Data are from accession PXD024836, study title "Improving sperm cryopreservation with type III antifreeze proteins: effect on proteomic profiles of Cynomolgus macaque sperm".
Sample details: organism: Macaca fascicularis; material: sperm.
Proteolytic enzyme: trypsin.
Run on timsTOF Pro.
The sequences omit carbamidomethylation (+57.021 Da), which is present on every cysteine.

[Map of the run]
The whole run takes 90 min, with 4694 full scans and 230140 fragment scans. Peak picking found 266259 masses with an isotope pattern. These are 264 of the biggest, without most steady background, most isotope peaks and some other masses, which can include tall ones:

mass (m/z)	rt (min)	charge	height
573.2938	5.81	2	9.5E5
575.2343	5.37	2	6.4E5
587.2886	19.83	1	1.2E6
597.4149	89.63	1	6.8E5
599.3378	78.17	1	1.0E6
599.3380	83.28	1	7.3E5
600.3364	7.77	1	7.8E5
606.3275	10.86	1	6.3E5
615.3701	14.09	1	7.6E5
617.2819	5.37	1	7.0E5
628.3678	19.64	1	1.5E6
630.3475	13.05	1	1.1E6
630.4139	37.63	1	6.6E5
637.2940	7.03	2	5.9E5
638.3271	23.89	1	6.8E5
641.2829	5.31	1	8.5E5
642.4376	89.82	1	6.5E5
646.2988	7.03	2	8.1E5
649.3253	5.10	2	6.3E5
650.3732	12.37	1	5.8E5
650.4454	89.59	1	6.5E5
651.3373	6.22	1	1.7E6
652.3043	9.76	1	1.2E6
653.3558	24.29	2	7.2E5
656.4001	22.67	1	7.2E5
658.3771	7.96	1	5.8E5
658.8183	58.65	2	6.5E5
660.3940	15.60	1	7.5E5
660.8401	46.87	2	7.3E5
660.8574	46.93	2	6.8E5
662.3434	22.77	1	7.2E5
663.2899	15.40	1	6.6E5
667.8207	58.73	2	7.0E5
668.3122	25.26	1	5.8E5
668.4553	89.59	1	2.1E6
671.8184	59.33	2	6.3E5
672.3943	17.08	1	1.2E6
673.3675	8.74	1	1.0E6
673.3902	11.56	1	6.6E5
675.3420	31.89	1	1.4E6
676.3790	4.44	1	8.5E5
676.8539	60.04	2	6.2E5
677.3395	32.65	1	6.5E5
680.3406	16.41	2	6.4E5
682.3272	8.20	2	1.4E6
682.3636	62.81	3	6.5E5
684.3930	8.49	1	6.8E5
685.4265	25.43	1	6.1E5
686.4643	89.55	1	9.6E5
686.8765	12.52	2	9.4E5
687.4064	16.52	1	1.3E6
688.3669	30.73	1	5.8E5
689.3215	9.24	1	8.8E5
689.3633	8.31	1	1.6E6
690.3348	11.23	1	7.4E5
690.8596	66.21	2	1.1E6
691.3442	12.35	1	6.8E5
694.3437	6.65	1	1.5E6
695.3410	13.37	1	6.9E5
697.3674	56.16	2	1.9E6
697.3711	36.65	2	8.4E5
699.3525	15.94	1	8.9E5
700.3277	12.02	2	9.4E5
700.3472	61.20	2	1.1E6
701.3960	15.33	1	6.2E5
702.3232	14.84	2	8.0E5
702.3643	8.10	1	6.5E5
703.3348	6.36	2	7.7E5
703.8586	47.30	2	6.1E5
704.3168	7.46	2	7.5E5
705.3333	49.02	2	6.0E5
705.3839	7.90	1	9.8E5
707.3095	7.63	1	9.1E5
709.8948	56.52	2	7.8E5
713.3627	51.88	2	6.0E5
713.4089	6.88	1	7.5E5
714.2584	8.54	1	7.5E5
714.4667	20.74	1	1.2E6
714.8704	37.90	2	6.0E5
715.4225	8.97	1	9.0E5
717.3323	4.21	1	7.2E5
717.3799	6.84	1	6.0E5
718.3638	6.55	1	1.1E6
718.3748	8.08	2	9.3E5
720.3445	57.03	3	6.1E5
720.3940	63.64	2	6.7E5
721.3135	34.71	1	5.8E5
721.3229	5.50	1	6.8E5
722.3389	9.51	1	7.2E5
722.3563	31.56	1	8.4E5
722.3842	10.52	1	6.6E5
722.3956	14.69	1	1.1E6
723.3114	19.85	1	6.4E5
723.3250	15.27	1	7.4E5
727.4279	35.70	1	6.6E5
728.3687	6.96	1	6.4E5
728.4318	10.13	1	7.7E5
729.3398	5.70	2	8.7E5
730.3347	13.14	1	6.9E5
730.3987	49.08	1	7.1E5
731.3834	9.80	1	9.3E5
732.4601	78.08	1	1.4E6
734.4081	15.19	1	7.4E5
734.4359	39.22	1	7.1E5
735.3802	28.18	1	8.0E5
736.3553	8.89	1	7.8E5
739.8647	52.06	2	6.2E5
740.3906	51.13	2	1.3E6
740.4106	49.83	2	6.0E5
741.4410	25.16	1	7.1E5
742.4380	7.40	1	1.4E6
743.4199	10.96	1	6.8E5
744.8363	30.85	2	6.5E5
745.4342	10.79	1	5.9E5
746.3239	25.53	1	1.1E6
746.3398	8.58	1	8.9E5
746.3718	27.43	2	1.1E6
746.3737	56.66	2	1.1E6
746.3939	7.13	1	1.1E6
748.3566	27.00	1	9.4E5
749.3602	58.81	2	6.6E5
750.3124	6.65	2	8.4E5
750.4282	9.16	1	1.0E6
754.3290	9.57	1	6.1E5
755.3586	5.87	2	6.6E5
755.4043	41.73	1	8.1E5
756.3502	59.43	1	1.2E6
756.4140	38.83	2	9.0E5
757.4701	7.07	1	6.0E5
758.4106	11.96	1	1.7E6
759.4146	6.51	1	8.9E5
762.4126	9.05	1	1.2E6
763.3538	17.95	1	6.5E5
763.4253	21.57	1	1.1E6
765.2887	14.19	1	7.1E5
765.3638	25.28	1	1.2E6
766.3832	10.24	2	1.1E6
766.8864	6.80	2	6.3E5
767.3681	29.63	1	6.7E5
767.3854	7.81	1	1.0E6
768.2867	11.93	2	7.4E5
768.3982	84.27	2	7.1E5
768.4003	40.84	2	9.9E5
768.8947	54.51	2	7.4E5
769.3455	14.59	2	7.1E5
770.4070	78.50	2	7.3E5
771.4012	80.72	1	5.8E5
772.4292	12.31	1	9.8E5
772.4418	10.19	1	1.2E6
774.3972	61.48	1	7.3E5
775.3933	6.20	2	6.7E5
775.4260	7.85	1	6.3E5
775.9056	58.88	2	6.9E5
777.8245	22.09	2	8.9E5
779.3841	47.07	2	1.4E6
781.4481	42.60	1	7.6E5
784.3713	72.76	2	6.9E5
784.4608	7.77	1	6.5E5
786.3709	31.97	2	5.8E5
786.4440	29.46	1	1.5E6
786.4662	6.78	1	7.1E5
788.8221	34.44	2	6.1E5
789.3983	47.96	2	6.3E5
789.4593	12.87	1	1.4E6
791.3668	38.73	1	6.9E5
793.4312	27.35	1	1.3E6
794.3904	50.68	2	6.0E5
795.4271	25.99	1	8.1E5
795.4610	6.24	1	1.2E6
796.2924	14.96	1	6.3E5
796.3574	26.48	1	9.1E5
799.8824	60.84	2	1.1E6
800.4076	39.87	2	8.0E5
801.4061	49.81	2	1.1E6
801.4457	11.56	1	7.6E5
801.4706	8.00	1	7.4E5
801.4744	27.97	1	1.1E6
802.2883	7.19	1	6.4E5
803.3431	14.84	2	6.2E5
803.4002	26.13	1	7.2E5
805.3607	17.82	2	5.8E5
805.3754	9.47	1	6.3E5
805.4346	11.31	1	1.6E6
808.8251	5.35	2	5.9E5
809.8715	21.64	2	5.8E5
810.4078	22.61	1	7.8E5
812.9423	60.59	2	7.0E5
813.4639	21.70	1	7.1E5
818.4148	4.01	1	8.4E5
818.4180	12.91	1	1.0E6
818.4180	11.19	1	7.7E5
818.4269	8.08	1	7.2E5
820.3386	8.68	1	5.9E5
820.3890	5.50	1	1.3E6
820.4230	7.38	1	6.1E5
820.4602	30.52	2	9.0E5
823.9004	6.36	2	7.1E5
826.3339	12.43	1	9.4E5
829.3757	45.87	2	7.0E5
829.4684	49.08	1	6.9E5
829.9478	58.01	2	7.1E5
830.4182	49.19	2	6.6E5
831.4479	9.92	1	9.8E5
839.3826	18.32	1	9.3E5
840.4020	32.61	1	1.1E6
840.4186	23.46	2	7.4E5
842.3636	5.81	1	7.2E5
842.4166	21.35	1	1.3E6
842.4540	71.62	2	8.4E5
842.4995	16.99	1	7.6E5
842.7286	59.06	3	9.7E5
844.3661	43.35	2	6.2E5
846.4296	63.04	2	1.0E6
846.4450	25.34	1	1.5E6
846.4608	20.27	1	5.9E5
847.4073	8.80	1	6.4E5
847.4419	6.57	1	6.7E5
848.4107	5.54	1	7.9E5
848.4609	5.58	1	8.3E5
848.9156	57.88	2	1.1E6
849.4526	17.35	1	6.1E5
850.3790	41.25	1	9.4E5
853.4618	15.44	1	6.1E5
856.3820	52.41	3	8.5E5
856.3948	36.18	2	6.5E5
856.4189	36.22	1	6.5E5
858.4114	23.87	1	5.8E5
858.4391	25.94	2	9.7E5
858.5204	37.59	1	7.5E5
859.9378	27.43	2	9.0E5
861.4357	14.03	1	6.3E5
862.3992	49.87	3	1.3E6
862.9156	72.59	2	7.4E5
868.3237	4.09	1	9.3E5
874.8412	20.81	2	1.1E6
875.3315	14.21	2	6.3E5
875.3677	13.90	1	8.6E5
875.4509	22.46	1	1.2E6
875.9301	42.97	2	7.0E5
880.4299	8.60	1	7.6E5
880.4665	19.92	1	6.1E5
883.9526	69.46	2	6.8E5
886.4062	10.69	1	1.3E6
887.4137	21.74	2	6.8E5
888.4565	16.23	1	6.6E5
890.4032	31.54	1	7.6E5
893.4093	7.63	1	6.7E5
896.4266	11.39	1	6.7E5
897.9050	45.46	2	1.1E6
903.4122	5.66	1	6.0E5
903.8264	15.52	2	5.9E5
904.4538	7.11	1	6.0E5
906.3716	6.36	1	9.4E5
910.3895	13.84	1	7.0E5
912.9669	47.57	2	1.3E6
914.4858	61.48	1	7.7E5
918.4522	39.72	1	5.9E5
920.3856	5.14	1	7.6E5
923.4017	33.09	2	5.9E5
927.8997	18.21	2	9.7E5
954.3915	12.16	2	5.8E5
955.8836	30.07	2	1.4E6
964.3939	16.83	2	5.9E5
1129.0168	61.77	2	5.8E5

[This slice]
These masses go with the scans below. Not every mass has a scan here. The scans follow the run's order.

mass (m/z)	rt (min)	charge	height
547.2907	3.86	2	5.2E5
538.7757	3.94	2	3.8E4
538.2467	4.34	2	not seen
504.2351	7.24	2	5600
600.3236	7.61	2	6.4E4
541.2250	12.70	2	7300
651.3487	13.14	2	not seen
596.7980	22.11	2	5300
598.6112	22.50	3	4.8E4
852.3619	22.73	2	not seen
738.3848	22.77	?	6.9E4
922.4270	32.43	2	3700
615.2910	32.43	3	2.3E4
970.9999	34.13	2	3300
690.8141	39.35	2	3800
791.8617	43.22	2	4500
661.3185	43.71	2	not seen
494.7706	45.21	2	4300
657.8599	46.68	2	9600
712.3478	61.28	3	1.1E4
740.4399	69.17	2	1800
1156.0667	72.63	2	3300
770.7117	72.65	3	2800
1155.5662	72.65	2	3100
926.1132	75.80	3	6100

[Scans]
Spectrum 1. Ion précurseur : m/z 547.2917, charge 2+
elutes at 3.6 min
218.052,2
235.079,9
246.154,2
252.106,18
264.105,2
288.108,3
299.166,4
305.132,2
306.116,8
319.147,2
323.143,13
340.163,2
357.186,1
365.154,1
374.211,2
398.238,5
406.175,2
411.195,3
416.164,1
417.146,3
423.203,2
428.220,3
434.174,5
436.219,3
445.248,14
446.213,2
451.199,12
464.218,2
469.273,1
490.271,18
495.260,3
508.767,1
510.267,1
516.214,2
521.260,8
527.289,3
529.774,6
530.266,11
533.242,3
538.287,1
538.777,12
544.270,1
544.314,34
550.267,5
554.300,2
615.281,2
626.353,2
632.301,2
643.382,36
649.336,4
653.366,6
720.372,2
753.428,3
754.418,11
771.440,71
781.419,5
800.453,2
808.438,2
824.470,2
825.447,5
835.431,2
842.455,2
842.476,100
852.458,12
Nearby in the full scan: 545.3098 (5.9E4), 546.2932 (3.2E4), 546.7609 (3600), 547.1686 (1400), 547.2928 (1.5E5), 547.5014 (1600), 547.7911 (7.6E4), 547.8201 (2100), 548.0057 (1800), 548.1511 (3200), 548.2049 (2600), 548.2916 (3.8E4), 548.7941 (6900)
Assigned peaks:
  235.08 b2-NH3
  246.15 y2
  252.11 b2
  299.17 int AQV
  305.13 b3-H2O
  306.12 b3-NH3
  323.14 b3
  357.19 y3-NH3
  374.21 y3
  398.24 int AQVV
  423.20 a4
  428.22 y4-NH3
  434.17 b4-NH3
  445.25 y4
  451.20 b4
  490.27 y9^2
  527.29 y5-NH3
  533.24 b5-NH3
  538.29 prec-H2O^2
  538.78 prec-NH3^2
  544.31 y5
  550.27 b5
  626.35 y6-NH3
  643.38 y6
  649.34 b6
  720.37 b7
  754.42 y7-NH3
  771.44 y7
  825.45 y8-NH3
  842.48 y8
Call: NHAQVVAQAR
Certainty: 0.99

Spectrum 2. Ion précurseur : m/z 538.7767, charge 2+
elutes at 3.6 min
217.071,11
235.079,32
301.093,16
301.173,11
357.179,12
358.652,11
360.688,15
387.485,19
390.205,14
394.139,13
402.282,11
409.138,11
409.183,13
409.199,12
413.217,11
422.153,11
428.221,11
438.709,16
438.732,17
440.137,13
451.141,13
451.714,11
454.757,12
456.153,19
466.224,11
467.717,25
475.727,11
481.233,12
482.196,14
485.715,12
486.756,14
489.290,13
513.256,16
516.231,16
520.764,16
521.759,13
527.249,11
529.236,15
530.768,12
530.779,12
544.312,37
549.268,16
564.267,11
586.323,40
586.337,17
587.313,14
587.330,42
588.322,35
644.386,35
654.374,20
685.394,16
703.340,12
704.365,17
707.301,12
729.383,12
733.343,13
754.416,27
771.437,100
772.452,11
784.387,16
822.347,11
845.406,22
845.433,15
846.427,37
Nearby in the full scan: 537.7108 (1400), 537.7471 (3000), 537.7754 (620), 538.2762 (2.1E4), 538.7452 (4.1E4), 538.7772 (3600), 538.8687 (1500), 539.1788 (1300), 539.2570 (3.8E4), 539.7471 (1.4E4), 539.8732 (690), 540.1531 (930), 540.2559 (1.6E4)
Assigned peaks: none made
Call: unassigned

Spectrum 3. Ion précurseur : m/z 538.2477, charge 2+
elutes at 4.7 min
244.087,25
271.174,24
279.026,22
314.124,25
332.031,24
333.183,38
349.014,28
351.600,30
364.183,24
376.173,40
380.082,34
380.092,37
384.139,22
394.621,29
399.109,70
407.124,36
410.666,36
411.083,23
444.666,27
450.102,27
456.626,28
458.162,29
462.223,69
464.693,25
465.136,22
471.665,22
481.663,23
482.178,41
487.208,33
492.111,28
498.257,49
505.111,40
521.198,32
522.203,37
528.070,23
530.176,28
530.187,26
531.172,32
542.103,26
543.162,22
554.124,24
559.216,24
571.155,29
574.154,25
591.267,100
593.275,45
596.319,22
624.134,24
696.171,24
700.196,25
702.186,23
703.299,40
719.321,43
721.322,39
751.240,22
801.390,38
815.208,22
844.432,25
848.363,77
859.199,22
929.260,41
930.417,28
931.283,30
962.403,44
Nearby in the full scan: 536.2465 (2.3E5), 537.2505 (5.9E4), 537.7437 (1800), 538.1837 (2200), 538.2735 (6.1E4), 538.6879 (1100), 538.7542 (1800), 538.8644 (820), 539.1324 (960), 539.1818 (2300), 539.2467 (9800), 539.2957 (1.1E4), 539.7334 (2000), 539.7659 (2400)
Assigned peaks:
  333.18 y3
  462.22 y4
  591.27 y5
  719.32 y6
  848.36 y7
  962.40 y8
Call: LNEQEETGR
Certainty: 0.99

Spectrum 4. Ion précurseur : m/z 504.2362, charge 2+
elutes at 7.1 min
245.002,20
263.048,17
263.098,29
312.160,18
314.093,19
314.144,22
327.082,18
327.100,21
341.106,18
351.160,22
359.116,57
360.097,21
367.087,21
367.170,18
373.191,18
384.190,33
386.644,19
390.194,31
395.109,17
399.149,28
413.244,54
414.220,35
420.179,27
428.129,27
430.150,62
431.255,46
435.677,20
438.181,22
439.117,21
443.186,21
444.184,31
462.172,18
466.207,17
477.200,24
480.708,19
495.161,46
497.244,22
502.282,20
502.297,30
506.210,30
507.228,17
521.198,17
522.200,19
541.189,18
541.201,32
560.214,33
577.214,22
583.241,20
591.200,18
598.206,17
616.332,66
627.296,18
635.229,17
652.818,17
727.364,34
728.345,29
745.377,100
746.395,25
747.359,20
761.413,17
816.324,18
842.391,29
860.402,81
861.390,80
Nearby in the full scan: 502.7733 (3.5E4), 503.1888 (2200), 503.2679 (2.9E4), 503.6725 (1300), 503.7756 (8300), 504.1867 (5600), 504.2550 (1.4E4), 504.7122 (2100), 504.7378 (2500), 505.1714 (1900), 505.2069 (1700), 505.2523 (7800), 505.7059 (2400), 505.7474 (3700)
Assigned peaks:
  263.10 b2
  314.14 int NAQ
  341.11 int DEN-H2O
  359.12 int DEN
  373.19 y7^2
  413.24 y4-H2O
  430.15 int DENA
  431.26 y4
  443.19 int ENAQ
  502.30 y5
  577.21 b5
  616.33 y6
  727.36 y7-H2O
  728.35 y7-NH3
  745.38 y7
  842.39 y8-H2O
  860.40 y8
Call: FDENAQVGK
Certainty: 0.99

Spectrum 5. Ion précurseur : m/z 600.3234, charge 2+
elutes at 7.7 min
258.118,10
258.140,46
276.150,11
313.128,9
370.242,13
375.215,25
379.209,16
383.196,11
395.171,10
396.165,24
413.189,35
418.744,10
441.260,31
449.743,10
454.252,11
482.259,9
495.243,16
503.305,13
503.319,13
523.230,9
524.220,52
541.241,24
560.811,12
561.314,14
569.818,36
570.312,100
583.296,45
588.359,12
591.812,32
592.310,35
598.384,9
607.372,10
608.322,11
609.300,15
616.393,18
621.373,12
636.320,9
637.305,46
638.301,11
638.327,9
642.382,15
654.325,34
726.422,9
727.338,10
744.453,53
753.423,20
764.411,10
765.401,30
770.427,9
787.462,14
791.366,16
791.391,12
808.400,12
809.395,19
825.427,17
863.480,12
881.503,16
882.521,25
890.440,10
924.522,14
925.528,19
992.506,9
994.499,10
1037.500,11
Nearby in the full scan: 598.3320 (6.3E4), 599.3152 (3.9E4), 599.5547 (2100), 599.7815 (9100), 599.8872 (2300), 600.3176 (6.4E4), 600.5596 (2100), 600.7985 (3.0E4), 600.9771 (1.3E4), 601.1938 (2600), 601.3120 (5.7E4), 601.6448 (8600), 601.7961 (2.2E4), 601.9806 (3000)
Assigned peaks:
  258.12 b2-H2O
  258.14 y2-H2O
  276.15 y2
  375.22 y3
  395.17 b3-H2O
  396.17 b3-NH3
  413.19 b3
  454.25 y7-NH3^2
  523.23 b4-H2O
  524.22 b4-NH3
  541.24 b4
  591.81 prec-NH3^2
  592.31 prec-NH3^2 iso1
  636.32 b5-H2O
  637.31 b5-NH3
  642.38 y5-NH3
  654.33 b5
  770.43 y6-NH3
  787.46 y6
  808.40 b6-NH3
  825.43 b6
  924.52 b7
Call: QFHQIK(carb)VEK
Certainty: 0.90

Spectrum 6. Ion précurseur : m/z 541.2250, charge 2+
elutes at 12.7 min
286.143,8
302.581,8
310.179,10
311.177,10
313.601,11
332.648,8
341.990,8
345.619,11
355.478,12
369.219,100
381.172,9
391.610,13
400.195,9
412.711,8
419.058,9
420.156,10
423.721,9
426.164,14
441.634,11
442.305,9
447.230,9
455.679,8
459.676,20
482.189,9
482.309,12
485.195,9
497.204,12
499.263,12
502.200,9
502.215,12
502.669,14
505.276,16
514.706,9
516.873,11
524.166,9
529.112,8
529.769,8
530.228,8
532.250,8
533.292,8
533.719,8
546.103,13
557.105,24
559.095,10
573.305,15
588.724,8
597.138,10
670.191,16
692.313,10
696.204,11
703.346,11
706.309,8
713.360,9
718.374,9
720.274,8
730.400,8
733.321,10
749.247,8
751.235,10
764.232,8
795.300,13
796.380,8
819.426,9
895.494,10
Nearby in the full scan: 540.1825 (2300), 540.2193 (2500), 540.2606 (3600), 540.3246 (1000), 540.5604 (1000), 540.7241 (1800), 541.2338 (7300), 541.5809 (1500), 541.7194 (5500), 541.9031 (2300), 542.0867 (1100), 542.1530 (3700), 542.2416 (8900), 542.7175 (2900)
Assigned peaks: none made
Call: not identified

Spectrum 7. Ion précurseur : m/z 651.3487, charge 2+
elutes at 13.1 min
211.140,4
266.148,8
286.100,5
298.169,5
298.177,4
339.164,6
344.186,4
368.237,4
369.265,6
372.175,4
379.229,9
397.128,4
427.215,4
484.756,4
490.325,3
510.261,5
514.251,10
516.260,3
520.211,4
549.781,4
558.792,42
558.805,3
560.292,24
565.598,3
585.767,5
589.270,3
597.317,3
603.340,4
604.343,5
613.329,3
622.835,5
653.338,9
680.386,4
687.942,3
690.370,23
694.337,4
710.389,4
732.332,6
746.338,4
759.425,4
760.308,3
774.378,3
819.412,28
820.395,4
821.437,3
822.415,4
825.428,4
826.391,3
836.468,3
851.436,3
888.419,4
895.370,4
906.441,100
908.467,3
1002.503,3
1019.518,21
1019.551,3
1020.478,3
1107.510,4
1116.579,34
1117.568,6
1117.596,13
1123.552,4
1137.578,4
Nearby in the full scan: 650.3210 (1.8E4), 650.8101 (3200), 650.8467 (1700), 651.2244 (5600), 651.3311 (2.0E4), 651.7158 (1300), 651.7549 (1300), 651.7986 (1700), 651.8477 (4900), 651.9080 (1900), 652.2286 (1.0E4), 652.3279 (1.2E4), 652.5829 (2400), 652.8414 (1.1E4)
Assigned peaks:
  211.14 int PI
  266.15 b3-NH3
  344.19 y3-NH3
  379.23 b4-NH3
  427.22 int PISE
  510.26 y9^2
  558.79 y10^2
  603.34 y5
  622.84 y11^2
  690.37 y6
  819.41 y7
  906.44 y8
  1002.50 y9-NH3
  1019.52 y9
  1116.58 y10
Call: GKPISESLESVR
Certainty: 0.99

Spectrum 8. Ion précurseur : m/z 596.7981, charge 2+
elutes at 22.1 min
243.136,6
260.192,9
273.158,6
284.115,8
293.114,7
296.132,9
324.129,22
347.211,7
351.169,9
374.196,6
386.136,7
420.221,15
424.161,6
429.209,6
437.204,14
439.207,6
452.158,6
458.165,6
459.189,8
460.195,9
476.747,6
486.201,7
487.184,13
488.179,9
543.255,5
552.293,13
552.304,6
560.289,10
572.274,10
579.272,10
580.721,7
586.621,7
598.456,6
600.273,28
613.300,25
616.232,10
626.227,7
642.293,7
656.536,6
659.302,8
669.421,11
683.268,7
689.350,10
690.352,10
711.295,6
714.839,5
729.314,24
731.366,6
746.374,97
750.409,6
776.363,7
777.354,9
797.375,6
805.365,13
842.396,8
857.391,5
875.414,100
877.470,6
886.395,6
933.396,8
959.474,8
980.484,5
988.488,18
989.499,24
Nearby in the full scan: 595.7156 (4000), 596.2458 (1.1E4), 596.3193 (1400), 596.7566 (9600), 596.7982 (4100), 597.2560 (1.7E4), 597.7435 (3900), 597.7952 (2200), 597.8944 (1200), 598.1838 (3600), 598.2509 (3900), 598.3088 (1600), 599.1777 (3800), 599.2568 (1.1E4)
Assigned peaks:
  260.19 y2
  429.21 b4-H2O
  487.18 int EGHY
  552.29 y4
  689.35 y5
  746.37 y6
  857.39 y7-H2O
  875.41 y7
  933.40 b8
  988.49 y8
Call: GFIEGHYELK
Certainty: 0.99

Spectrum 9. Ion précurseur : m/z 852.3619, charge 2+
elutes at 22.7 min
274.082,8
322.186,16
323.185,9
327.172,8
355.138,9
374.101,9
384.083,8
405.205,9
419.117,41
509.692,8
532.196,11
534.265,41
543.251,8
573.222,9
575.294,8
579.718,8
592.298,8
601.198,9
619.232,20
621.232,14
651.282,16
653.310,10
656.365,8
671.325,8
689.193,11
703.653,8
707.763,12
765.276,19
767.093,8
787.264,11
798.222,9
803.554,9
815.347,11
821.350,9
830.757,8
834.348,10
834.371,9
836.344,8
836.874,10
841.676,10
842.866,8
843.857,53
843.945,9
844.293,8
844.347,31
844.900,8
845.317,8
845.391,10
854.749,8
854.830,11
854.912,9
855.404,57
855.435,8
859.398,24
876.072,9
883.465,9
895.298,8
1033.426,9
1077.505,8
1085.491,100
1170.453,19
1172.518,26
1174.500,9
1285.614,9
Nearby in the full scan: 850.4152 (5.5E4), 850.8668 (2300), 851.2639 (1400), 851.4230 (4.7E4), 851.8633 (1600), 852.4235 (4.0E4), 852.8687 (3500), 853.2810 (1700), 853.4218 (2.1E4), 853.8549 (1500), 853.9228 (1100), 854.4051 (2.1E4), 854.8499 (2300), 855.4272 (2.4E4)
Assigned peaks:
  322.19 y2
  419.12 b3
  532.20 b4
  534.27 y4
  543.25 y9^2
  619.23 b5
  653.31 y5-H2O
  671.33 y5
  843.86 prec-NH3^2
  845.32 b7
  859.40 y7
  1033.43 b9
  1085.49 y9
  1170.45 b10
  1172.52 y10
  1285.61 y11
Call: CEELSPESTHPDFR
Certainty: 0.99

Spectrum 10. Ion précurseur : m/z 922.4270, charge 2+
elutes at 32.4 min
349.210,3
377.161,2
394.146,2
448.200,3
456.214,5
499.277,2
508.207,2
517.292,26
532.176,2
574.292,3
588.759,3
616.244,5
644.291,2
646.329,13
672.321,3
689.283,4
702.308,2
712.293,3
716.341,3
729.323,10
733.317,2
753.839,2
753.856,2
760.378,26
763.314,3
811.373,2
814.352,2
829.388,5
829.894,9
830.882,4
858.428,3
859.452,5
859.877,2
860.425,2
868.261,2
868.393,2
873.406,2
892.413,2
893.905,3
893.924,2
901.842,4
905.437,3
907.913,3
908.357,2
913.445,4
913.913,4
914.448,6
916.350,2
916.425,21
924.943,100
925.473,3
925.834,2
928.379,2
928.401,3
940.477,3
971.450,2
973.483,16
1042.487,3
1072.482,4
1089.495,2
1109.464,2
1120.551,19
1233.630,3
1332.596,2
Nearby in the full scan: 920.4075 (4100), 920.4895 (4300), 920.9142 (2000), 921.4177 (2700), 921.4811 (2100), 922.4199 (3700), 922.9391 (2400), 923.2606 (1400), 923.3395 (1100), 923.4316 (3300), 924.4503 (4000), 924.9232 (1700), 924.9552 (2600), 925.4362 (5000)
Assigned peaks:
  377.16 y3
  448.20 y4
  508.21 b5-H2O
  689.28 b6
  829.39 y14^2
  829.89 y14^2 iso1
  873.41 b8
  893.92 y15^2
  913.91 prec-NH3^2
  971.45 y8
  1042.49 y9
Call: GEPQNYLAHTWVADDK
Certainty: 0.90

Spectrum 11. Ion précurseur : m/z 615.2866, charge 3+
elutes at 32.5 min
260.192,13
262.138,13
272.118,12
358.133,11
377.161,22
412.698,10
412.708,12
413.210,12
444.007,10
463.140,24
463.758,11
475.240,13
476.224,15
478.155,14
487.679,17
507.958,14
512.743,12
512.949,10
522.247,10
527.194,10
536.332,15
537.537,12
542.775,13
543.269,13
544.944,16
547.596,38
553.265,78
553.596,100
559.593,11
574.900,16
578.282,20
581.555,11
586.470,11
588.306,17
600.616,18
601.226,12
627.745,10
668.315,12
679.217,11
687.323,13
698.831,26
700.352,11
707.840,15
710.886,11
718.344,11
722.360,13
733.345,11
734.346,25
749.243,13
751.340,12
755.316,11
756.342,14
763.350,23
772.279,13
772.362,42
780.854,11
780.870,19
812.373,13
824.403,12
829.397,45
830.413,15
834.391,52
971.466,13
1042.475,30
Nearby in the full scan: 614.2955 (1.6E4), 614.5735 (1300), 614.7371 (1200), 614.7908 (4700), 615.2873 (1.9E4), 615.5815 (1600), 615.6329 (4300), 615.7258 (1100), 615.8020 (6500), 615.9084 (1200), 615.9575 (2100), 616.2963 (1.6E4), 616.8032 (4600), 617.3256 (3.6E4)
Same neutral mass as scan 10, at another charge and at about the same time. Shared peaks include that scan's y3, y9 and y14^2.
Assigned peaks:
  262.14 y2
  377.16 y3
  512.74 y9-H2O^2
  553.27 y14^3
  553.60 y14^3 iso1
  578.28 y10^2
  698.83 b12^2
  707.84 y12-H2O^2
  733.35 y6
  734.35 b13^2
  772.36 y13-NH3^2
  780.87 y13^2
  829.40 y14^2
  834.39 y7
  1042.48 y9
Call: GEPQNYLAHTWVADDK
Certainty: 0.99

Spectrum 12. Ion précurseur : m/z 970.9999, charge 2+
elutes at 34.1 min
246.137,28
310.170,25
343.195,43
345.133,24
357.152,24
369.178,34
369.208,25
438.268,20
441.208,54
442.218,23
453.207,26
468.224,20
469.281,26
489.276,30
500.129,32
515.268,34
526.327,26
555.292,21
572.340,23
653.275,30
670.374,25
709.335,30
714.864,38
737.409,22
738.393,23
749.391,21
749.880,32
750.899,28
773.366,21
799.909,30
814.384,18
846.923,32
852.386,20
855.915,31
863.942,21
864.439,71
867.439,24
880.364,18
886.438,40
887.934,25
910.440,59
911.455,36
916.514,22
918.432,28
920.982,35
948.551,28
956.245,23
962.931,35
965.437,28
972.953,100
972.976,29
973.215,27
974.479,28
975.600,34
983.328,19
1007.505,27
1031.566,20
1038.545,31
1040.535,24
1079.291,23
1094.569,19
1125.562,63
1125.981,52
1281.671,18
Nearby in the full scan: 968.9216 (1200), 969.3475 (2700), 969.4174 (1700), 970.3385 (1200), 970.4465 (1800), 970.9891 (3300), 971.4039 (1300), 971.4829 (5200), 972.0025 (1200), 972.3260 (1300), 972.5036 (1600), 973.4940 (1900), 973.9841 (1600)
Assigned peaks:
  310.17 y2
  343.20 b3
  441.21 y3
  515.27 b5
  749.39 y13^2
  750.90 b14^2
  799.91 y14^2
  863.94 y15^2
  886.44 b9-NH3
  910.44 y7
  1031.57 b10
  1038.55 y8
  1125.56 y9
Call: TLQTATSLSKPQMIMYK
Certainty: 0.99

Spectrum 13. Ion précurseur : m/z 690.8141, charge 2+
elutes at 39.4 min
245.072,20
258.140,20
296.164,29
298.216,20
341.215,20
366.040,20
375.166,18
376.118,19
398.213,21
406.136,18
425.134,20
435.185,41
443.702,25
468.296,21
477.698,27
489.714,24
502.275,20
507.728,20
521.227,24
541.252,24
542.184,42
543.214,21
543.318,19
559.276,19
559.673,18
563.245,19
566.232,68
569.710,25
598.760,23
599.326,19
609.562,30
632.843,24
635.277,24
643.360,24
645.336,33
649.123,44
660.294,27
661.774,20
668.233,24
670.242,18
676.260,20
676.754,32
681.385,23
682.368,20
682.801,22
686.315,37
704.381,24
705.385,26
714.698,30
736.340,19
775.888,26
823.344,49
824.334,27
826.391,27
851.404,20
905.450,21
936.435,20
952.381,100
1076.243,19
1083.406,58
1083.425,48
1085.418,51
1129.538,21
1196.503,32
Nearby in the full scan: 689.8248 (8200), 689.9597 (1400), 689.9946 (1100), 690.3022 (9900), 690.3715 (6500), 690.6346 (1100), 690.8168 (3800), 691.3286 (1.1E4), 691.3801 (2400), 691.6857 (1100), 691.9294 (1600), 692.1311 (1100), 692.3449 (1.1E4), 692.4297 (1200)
Assigned peaks:
  298.22 b3
  566.23 y4
  598.76 y9^2
  823.34 y6
  952.38 y7
  1083.43 y8
  1196.50 y9
Call: LALMEQEMMER
Certainty: 0.99

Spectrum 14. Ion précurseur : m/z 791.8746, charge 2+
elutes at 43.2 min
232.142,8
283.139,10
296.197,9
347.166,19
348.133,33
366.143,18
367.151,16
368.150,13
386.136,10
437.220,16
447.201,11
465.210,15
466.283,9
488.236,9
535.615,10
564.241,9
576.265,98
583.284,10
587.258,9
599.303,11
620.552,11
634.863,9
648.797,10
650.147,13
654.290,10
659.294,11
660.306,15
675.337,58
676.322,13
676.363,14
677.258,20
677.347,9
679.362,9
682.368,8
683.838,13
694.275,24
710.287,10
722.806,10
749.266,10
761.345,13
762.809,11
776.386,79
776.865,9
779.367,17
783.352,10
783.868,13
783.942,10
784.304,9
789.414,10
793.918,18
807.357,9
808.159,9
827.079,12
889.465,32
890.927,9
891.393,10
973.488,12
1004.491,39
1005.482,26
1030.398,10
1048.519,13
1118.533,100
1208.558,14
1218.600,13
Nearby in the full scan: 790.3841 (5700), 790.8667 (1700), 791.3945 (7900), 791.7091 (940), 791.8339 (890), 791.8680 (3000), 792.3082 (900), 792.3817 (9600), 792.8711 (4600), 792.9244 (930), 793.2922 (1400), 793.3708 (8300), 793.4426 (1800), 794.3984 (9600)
Assigned peaks:
  232.14 y2
  347.17 y3
  348.13 b3-H2O
  366.14 b3
  437.22 a4
  447.20 b4-H2O
  465.21 b4
  576.27 y5
  675.34 y6
  677.26 b6-NH3
  694.28 b6
  776.39 y7
  779.37 a7
  783.35 prec-NH3^2
  807.36 b7
  889.47 y8
  891.39 b8-NH3
  1004.49 y9
  1118.53 y10
  1218.60 b11-H2O
Call: MSFVNDLTVTQDGR
Certainty: 0.99

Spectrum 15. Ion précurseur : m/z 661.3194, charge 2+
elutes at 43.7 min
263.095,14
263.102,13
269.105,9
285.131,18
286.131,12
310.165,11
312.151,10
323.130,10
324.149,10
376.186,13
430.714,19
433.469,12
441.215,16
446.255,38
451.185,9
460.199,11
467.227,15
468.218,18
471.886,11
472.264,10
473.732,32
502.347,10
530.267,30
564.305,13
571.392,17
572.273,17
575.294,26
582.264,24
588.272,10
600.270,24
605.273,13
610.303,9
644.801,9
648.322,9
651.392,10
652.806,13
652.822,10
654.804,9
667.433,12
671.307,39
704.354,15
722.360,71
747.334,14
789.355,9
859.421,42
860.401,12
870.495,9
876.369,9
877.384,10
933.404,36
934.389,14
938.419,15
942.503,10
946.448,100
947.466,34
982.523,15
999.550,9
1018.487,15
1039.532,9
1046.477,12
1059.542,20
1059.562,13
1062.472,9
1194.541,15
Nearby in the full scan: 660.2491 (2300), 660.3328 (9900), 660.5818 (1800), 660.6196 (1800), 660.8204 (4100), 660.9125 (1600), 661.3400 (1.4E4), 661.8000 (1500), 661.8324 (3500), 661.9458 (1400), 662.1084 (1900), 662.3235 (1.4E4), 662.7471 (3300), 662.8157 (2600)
Assigned peaks:
  263.10 b2
  285.13 int HF
  376.19 b3
  446.26 y4
  473.73 y8^2
  530.27 y9^2
  572.27 a5
  575.29 y5
  582.26 b5-H2O
  588.27 b10^2
  600.27 b5
  652.81 prec-NH3^2
  704.35 y6-H2O
  722.36 y6
  747.33 b6
  859.42 y7
  876.37 b7
  933.40 b8
  946.45 y8
  1018.49 a9
  1046.48 b9
  1059.54 y9
Call: DFISHFEGLEK
Certainty: 0.99

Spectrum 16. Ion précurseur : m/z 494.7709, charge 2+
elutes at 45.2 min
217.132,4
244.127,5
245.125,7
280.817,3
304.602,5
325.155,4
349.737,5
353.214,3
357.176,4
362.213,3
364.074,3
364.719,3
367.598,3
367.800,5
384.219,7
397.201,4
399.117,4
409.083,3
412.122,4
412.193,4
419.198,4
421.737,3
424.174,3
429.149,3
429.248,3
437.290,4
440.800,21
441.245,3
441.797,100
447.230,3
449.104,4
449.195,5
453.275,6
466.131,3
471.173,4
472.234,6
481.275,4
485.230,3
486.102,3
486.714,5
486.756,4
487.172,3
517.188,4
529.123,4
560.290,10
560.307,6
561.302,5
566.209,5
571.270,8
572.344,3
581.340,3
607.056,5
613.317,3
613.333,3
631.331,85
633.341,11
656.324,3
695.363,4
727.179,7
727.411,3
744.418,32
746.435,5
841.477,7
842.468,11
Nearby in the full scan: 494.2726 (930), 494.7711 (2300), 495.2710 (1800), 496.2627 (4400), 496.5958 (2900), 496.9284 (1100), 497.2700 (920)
Assigned peaks:
  217.13 a2
  244.13 y2-H2O
  245.13 b2
  353.21 int PIAA
  384.22 int IAAQ
  429.25 b4
  472.23 y4-NH3
  481.28 int PIAAQ
  560.31 y5
  613.33 y6-H2O
  631.33 y6
  727.41 b7
  744.42 y7
  841.48 y8
Call: FPIAAQVDK
Certainty: 0.98

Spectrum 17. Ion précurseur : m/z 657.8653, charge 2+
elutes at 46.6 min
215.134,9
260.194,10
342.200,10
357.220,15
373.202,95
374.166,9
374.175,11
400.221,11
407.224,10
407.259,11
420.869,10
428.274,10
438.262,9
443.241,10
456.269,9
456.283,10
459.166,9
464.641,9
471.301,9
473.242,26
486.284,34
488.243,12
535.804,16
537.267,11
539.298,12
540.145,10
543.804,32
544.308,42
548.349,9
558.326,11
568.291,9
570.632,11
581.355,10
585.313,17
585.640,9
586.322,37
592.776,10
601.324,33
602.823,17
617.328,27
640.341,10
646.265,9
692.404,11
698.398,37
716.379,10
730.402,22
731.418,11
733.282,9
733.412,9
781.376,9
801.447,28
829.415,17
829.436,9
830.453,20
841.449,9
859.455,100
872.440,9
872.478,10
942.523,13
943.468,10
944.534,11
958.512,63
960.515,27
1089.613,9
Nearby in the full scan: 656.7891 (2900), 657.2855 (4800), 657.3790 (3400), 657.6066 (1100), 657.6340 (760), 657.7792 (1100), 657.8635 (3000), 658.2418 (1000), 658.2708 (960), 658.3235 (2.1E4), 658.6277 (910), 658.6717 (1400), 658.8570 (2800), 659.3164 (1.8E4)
Assigned peaks:
  342.20 int VEL
  373.20 y3
  374.17 int ELM
  438.26 b4-H2O
  456.28 b4
  486.28 y4
  543.80 y9^2
  544.31 y9^2 iso1
  568.29 b5-NH3
  585.31 b5
  601.32 y10^2
  617.33 y5
  698.40 b6
  730.40 y6
  801.45 a7
  829.44 b7
  841.45 y7-H2O
  859.46 y7
  942.52 b8
  958.51 y8
Call: LDKVELMLPEK
Certainty: 0.99

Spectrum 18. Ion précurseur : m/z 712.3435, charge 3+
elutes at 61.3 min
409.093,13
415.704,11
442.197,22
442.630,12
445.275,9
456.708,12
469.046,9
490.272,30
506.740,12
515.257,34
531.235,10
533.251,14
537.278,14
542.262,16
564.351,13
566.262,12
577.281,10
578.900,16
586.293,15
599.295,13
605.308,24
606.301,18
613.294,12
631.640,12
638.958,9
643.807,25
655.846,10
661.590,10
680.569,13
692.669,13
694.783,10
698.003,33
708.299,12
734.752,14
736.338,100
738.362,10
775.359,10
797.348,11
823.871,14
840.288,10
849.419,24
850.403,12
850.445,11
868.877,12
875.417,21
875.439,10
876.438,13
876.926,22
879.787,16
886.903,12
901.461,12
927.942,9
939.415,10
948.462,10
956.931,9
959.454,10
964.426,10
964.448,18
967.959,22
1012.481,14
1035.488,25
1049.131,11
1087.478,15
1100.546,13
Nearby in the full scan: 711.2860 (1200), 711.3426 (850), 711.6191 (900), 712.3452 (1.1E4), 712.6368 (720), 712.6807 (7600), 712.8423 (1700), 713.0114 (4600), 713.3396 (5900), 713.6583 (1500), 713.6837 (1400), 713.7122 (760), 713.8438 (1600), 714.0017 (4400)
Assigned peaks:
  490.27 y4
  506.74 b9-NH3^2
  515.26 b9^2
  542.26 b10-NH3^2
  577.28 b11-H2O^2
  586.29 b5
  605.31 y5
  643.81 b12^2
  736.34 y6
  738.36 y13-NH3^2
  775.36 y14^2
  849.42 y7
  850.40 b16-NH3^2
  959.45 y17-NH3^2
  964.45 y8
  967.96 y17^2
  1012.48 b9-NH3
  1035.49 y9
  1100.55 b10
Call: TVFTHGSQK(carb)AADIMDAMLR
Certainty: 0.85

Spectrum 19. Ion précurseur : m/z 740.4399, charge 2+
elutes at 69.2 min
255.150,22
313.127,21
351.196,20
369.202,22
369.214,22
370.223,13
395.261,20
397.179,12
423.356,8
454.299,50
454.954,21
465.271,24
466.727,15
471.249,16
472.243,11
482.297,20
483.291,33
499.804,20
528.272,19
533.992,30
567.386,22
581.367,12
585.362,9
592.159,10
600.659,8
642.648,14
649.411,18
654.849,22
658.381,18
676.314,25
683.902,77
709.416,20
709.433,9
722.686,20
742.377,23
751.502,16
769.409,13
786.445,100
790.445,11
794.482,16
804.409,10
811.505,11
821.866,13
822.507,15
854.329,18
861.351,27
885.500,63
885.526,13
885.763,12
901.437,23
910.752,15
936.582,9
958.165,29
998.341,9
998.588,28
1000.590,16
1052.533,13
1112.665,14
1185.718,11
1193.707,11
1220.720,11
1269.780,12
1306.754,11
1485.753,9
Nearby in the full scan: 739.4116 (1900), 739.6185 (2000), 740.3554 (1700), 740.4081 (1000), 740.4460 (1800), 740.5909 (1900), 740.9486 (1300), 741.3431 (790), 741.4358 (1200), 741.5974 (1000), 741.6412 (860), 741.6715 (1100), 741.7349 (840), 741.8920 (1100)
Assigned peaks:
  351.20 b4-H2O
  369.21 b4
  454.30 a5
  482.30 b5
  483.29 int QLIQ
  499.80 y8^2
  528.27 y4-NH3
  581.37 int PSALLV
  658.38 y5
  683.90 y12^2
  769.41 y6-NH3
  786.45 y6
  822.51 b8
  885.53 y7
  998.59 y8
Call: IPSALLVQLIQER
Certainty: 0.99

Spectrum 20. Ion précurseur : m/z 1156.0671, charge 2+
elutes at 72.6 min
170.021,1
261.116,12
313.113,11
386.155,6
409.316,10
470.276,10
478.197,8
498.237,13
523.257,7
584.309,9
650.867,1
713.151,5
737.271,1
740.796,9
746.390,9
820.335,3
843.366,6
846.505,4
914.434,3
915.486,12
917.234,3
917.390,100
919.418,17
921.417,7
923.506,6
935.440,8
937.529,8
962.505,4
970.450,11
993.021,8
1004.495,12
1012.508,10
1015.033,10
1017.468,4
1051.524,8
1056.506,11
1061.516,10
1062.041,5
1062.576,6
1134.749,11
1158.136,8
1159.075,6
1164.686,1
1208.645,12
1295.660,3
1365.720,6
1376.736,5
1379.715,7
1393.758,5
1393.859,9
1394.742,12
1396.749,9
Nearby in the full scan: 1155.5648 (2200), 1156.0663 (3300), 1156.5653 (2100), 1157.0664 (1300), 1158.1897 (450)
Assigned peaks:
  746.39 b14^2
  820.34 y7
  915.49 b17-H2O^2
  917.39 y8
  962.51 b9
  1004.50 b18^2
  1208.65 b11
  1295.66 b12
  1376.74 b13-H2O
  1394.74 b13
Call: SLGLPEN(deam)HIVFSVPIDQCIDG
Certainty: 0.45

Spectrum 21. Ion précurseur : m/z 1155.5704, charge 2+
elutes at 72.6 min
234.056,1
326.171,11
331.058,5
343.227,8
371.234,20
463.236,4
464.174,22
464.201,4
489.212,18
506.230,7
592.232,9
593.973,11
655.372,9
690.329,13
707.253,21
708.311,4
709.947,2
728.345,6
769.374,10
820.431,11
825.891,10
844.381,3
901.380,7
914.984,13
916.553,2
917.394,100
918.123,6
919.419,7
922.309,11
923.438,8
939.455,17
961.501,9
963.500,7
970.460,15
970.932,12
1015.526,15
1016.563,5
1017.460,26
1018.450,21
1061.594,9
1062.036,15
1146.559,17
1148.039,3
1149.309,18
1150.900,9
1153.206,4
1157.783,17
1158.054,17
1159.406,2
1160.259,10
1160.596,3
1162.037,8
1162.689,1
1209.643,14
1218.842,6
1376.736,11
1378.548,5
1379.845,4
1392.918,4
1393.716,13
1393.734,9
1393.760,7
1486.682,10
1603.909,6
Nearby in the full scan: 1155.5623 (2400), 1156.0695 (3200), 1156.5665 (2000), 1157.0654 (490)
Assigned peaks:
  371.23 b4
  464.17 y4
  592.23 y5
  707.25 y6
  914.98 b17-H2O^2
  917.39 y8
  961.50 b9
  970.46 y17^2
  1146.56 prec-H2O^2
  1376.74 b13-NH3
  1393.76 b13
  1603.91 b15
Call: SLGLPENHIVFSVPIDQCIDG
Certainty: 0.90

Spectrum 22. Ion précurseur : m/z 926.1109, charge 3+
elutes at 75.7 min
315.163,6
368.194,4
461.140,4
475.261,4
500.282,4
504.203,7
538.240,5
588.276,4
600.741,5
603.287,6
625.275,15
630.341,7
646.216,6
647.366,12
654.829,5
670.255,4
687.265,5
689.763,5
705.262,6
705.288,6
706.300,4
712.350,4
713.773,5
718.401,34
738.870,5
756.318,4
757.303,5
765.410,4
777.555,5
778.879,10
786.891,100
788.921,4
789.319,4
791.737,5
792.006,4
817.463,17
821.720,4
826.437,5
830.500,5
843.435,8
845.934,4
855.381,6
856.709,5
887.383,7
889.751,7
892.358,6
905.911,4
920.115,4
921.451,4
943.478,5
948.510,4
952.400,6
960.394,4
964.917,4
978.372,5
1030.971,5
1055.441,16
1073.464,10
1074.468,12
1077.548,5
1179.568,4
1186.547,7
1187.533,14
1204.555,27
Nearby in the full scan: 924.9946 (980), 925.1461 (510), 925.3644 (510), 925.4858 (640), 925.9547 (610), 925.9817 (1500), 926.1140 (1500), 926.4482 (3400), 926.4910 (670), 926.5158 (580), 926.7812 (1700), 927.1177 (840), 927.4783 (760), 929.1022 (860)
Assigned peaks:
  315.16 b3
  500.28 int WSLL
  504.20 int TEWS
  625.28 int PPATEE
  630.34 y6-NH3
  647.37 y6
  687.27 b6-H2O
  718.40 y7
  786.89 y15^2
  817.46 y8
  843.44 y16^2
  920.12 prec-H2O^3
  948.51 y9
  1073.46 b9-H2O
  1074.47 b9-H2O iso1
  1077.55 y10
  1186.55 b10-H2O
  1187.53 b10-NH3
  1204.56 b10
Call: SLNCTEWSLLPPATEEMVAQSSVVK
Certainty: 0.90

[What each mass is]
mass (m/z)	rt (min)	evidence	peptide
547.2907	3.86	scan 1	NHAQVVAQAR
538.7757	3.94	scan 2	unlabelled
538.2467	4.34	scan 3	LNEQEETGR
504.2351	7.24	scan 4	FDENAQVGK
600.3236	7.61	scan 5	QFHQIK(carb)VEK
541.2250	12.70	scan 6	unlabelled
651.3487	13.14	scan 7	GKPISESLESVR
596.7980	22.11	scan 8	GFIEGHYELK
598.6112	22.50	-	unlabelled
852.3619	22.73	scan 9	CEELSPESTHPDFR
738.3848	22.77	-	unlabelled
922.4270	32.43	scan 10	GEPQNYLAHTWVADDK
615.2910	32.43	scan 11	GEPQNYLAHTWVADDK
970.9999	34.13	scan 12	TLQTATSLSKPQMIMYK
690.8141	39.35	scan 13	LALMEQEMMER
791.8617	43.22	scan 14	MSFVNDLTVTQDGR
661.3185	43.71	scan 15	DFISHFEGLEK
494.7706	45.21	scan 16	FPIAAQVDK
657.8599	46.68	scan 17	LDKVELMLPEK
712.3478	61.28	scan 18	TVFTHGSQK(carb)AADIMDAMLR
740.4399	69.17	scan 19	IPSALLVQLIQER
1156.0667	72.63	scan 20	SLGLPEN(deam)HIVFSVPIDQCIDG (only a guess)
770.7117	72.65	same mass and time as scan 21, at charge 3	SLGLPENHIVFSVPIDQCIDG
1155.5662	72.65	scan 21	SLGLPENHIVFSVPIDQCIDG
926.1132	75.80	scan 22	SLNCTEWSLLPPATEEMVAQSSVVK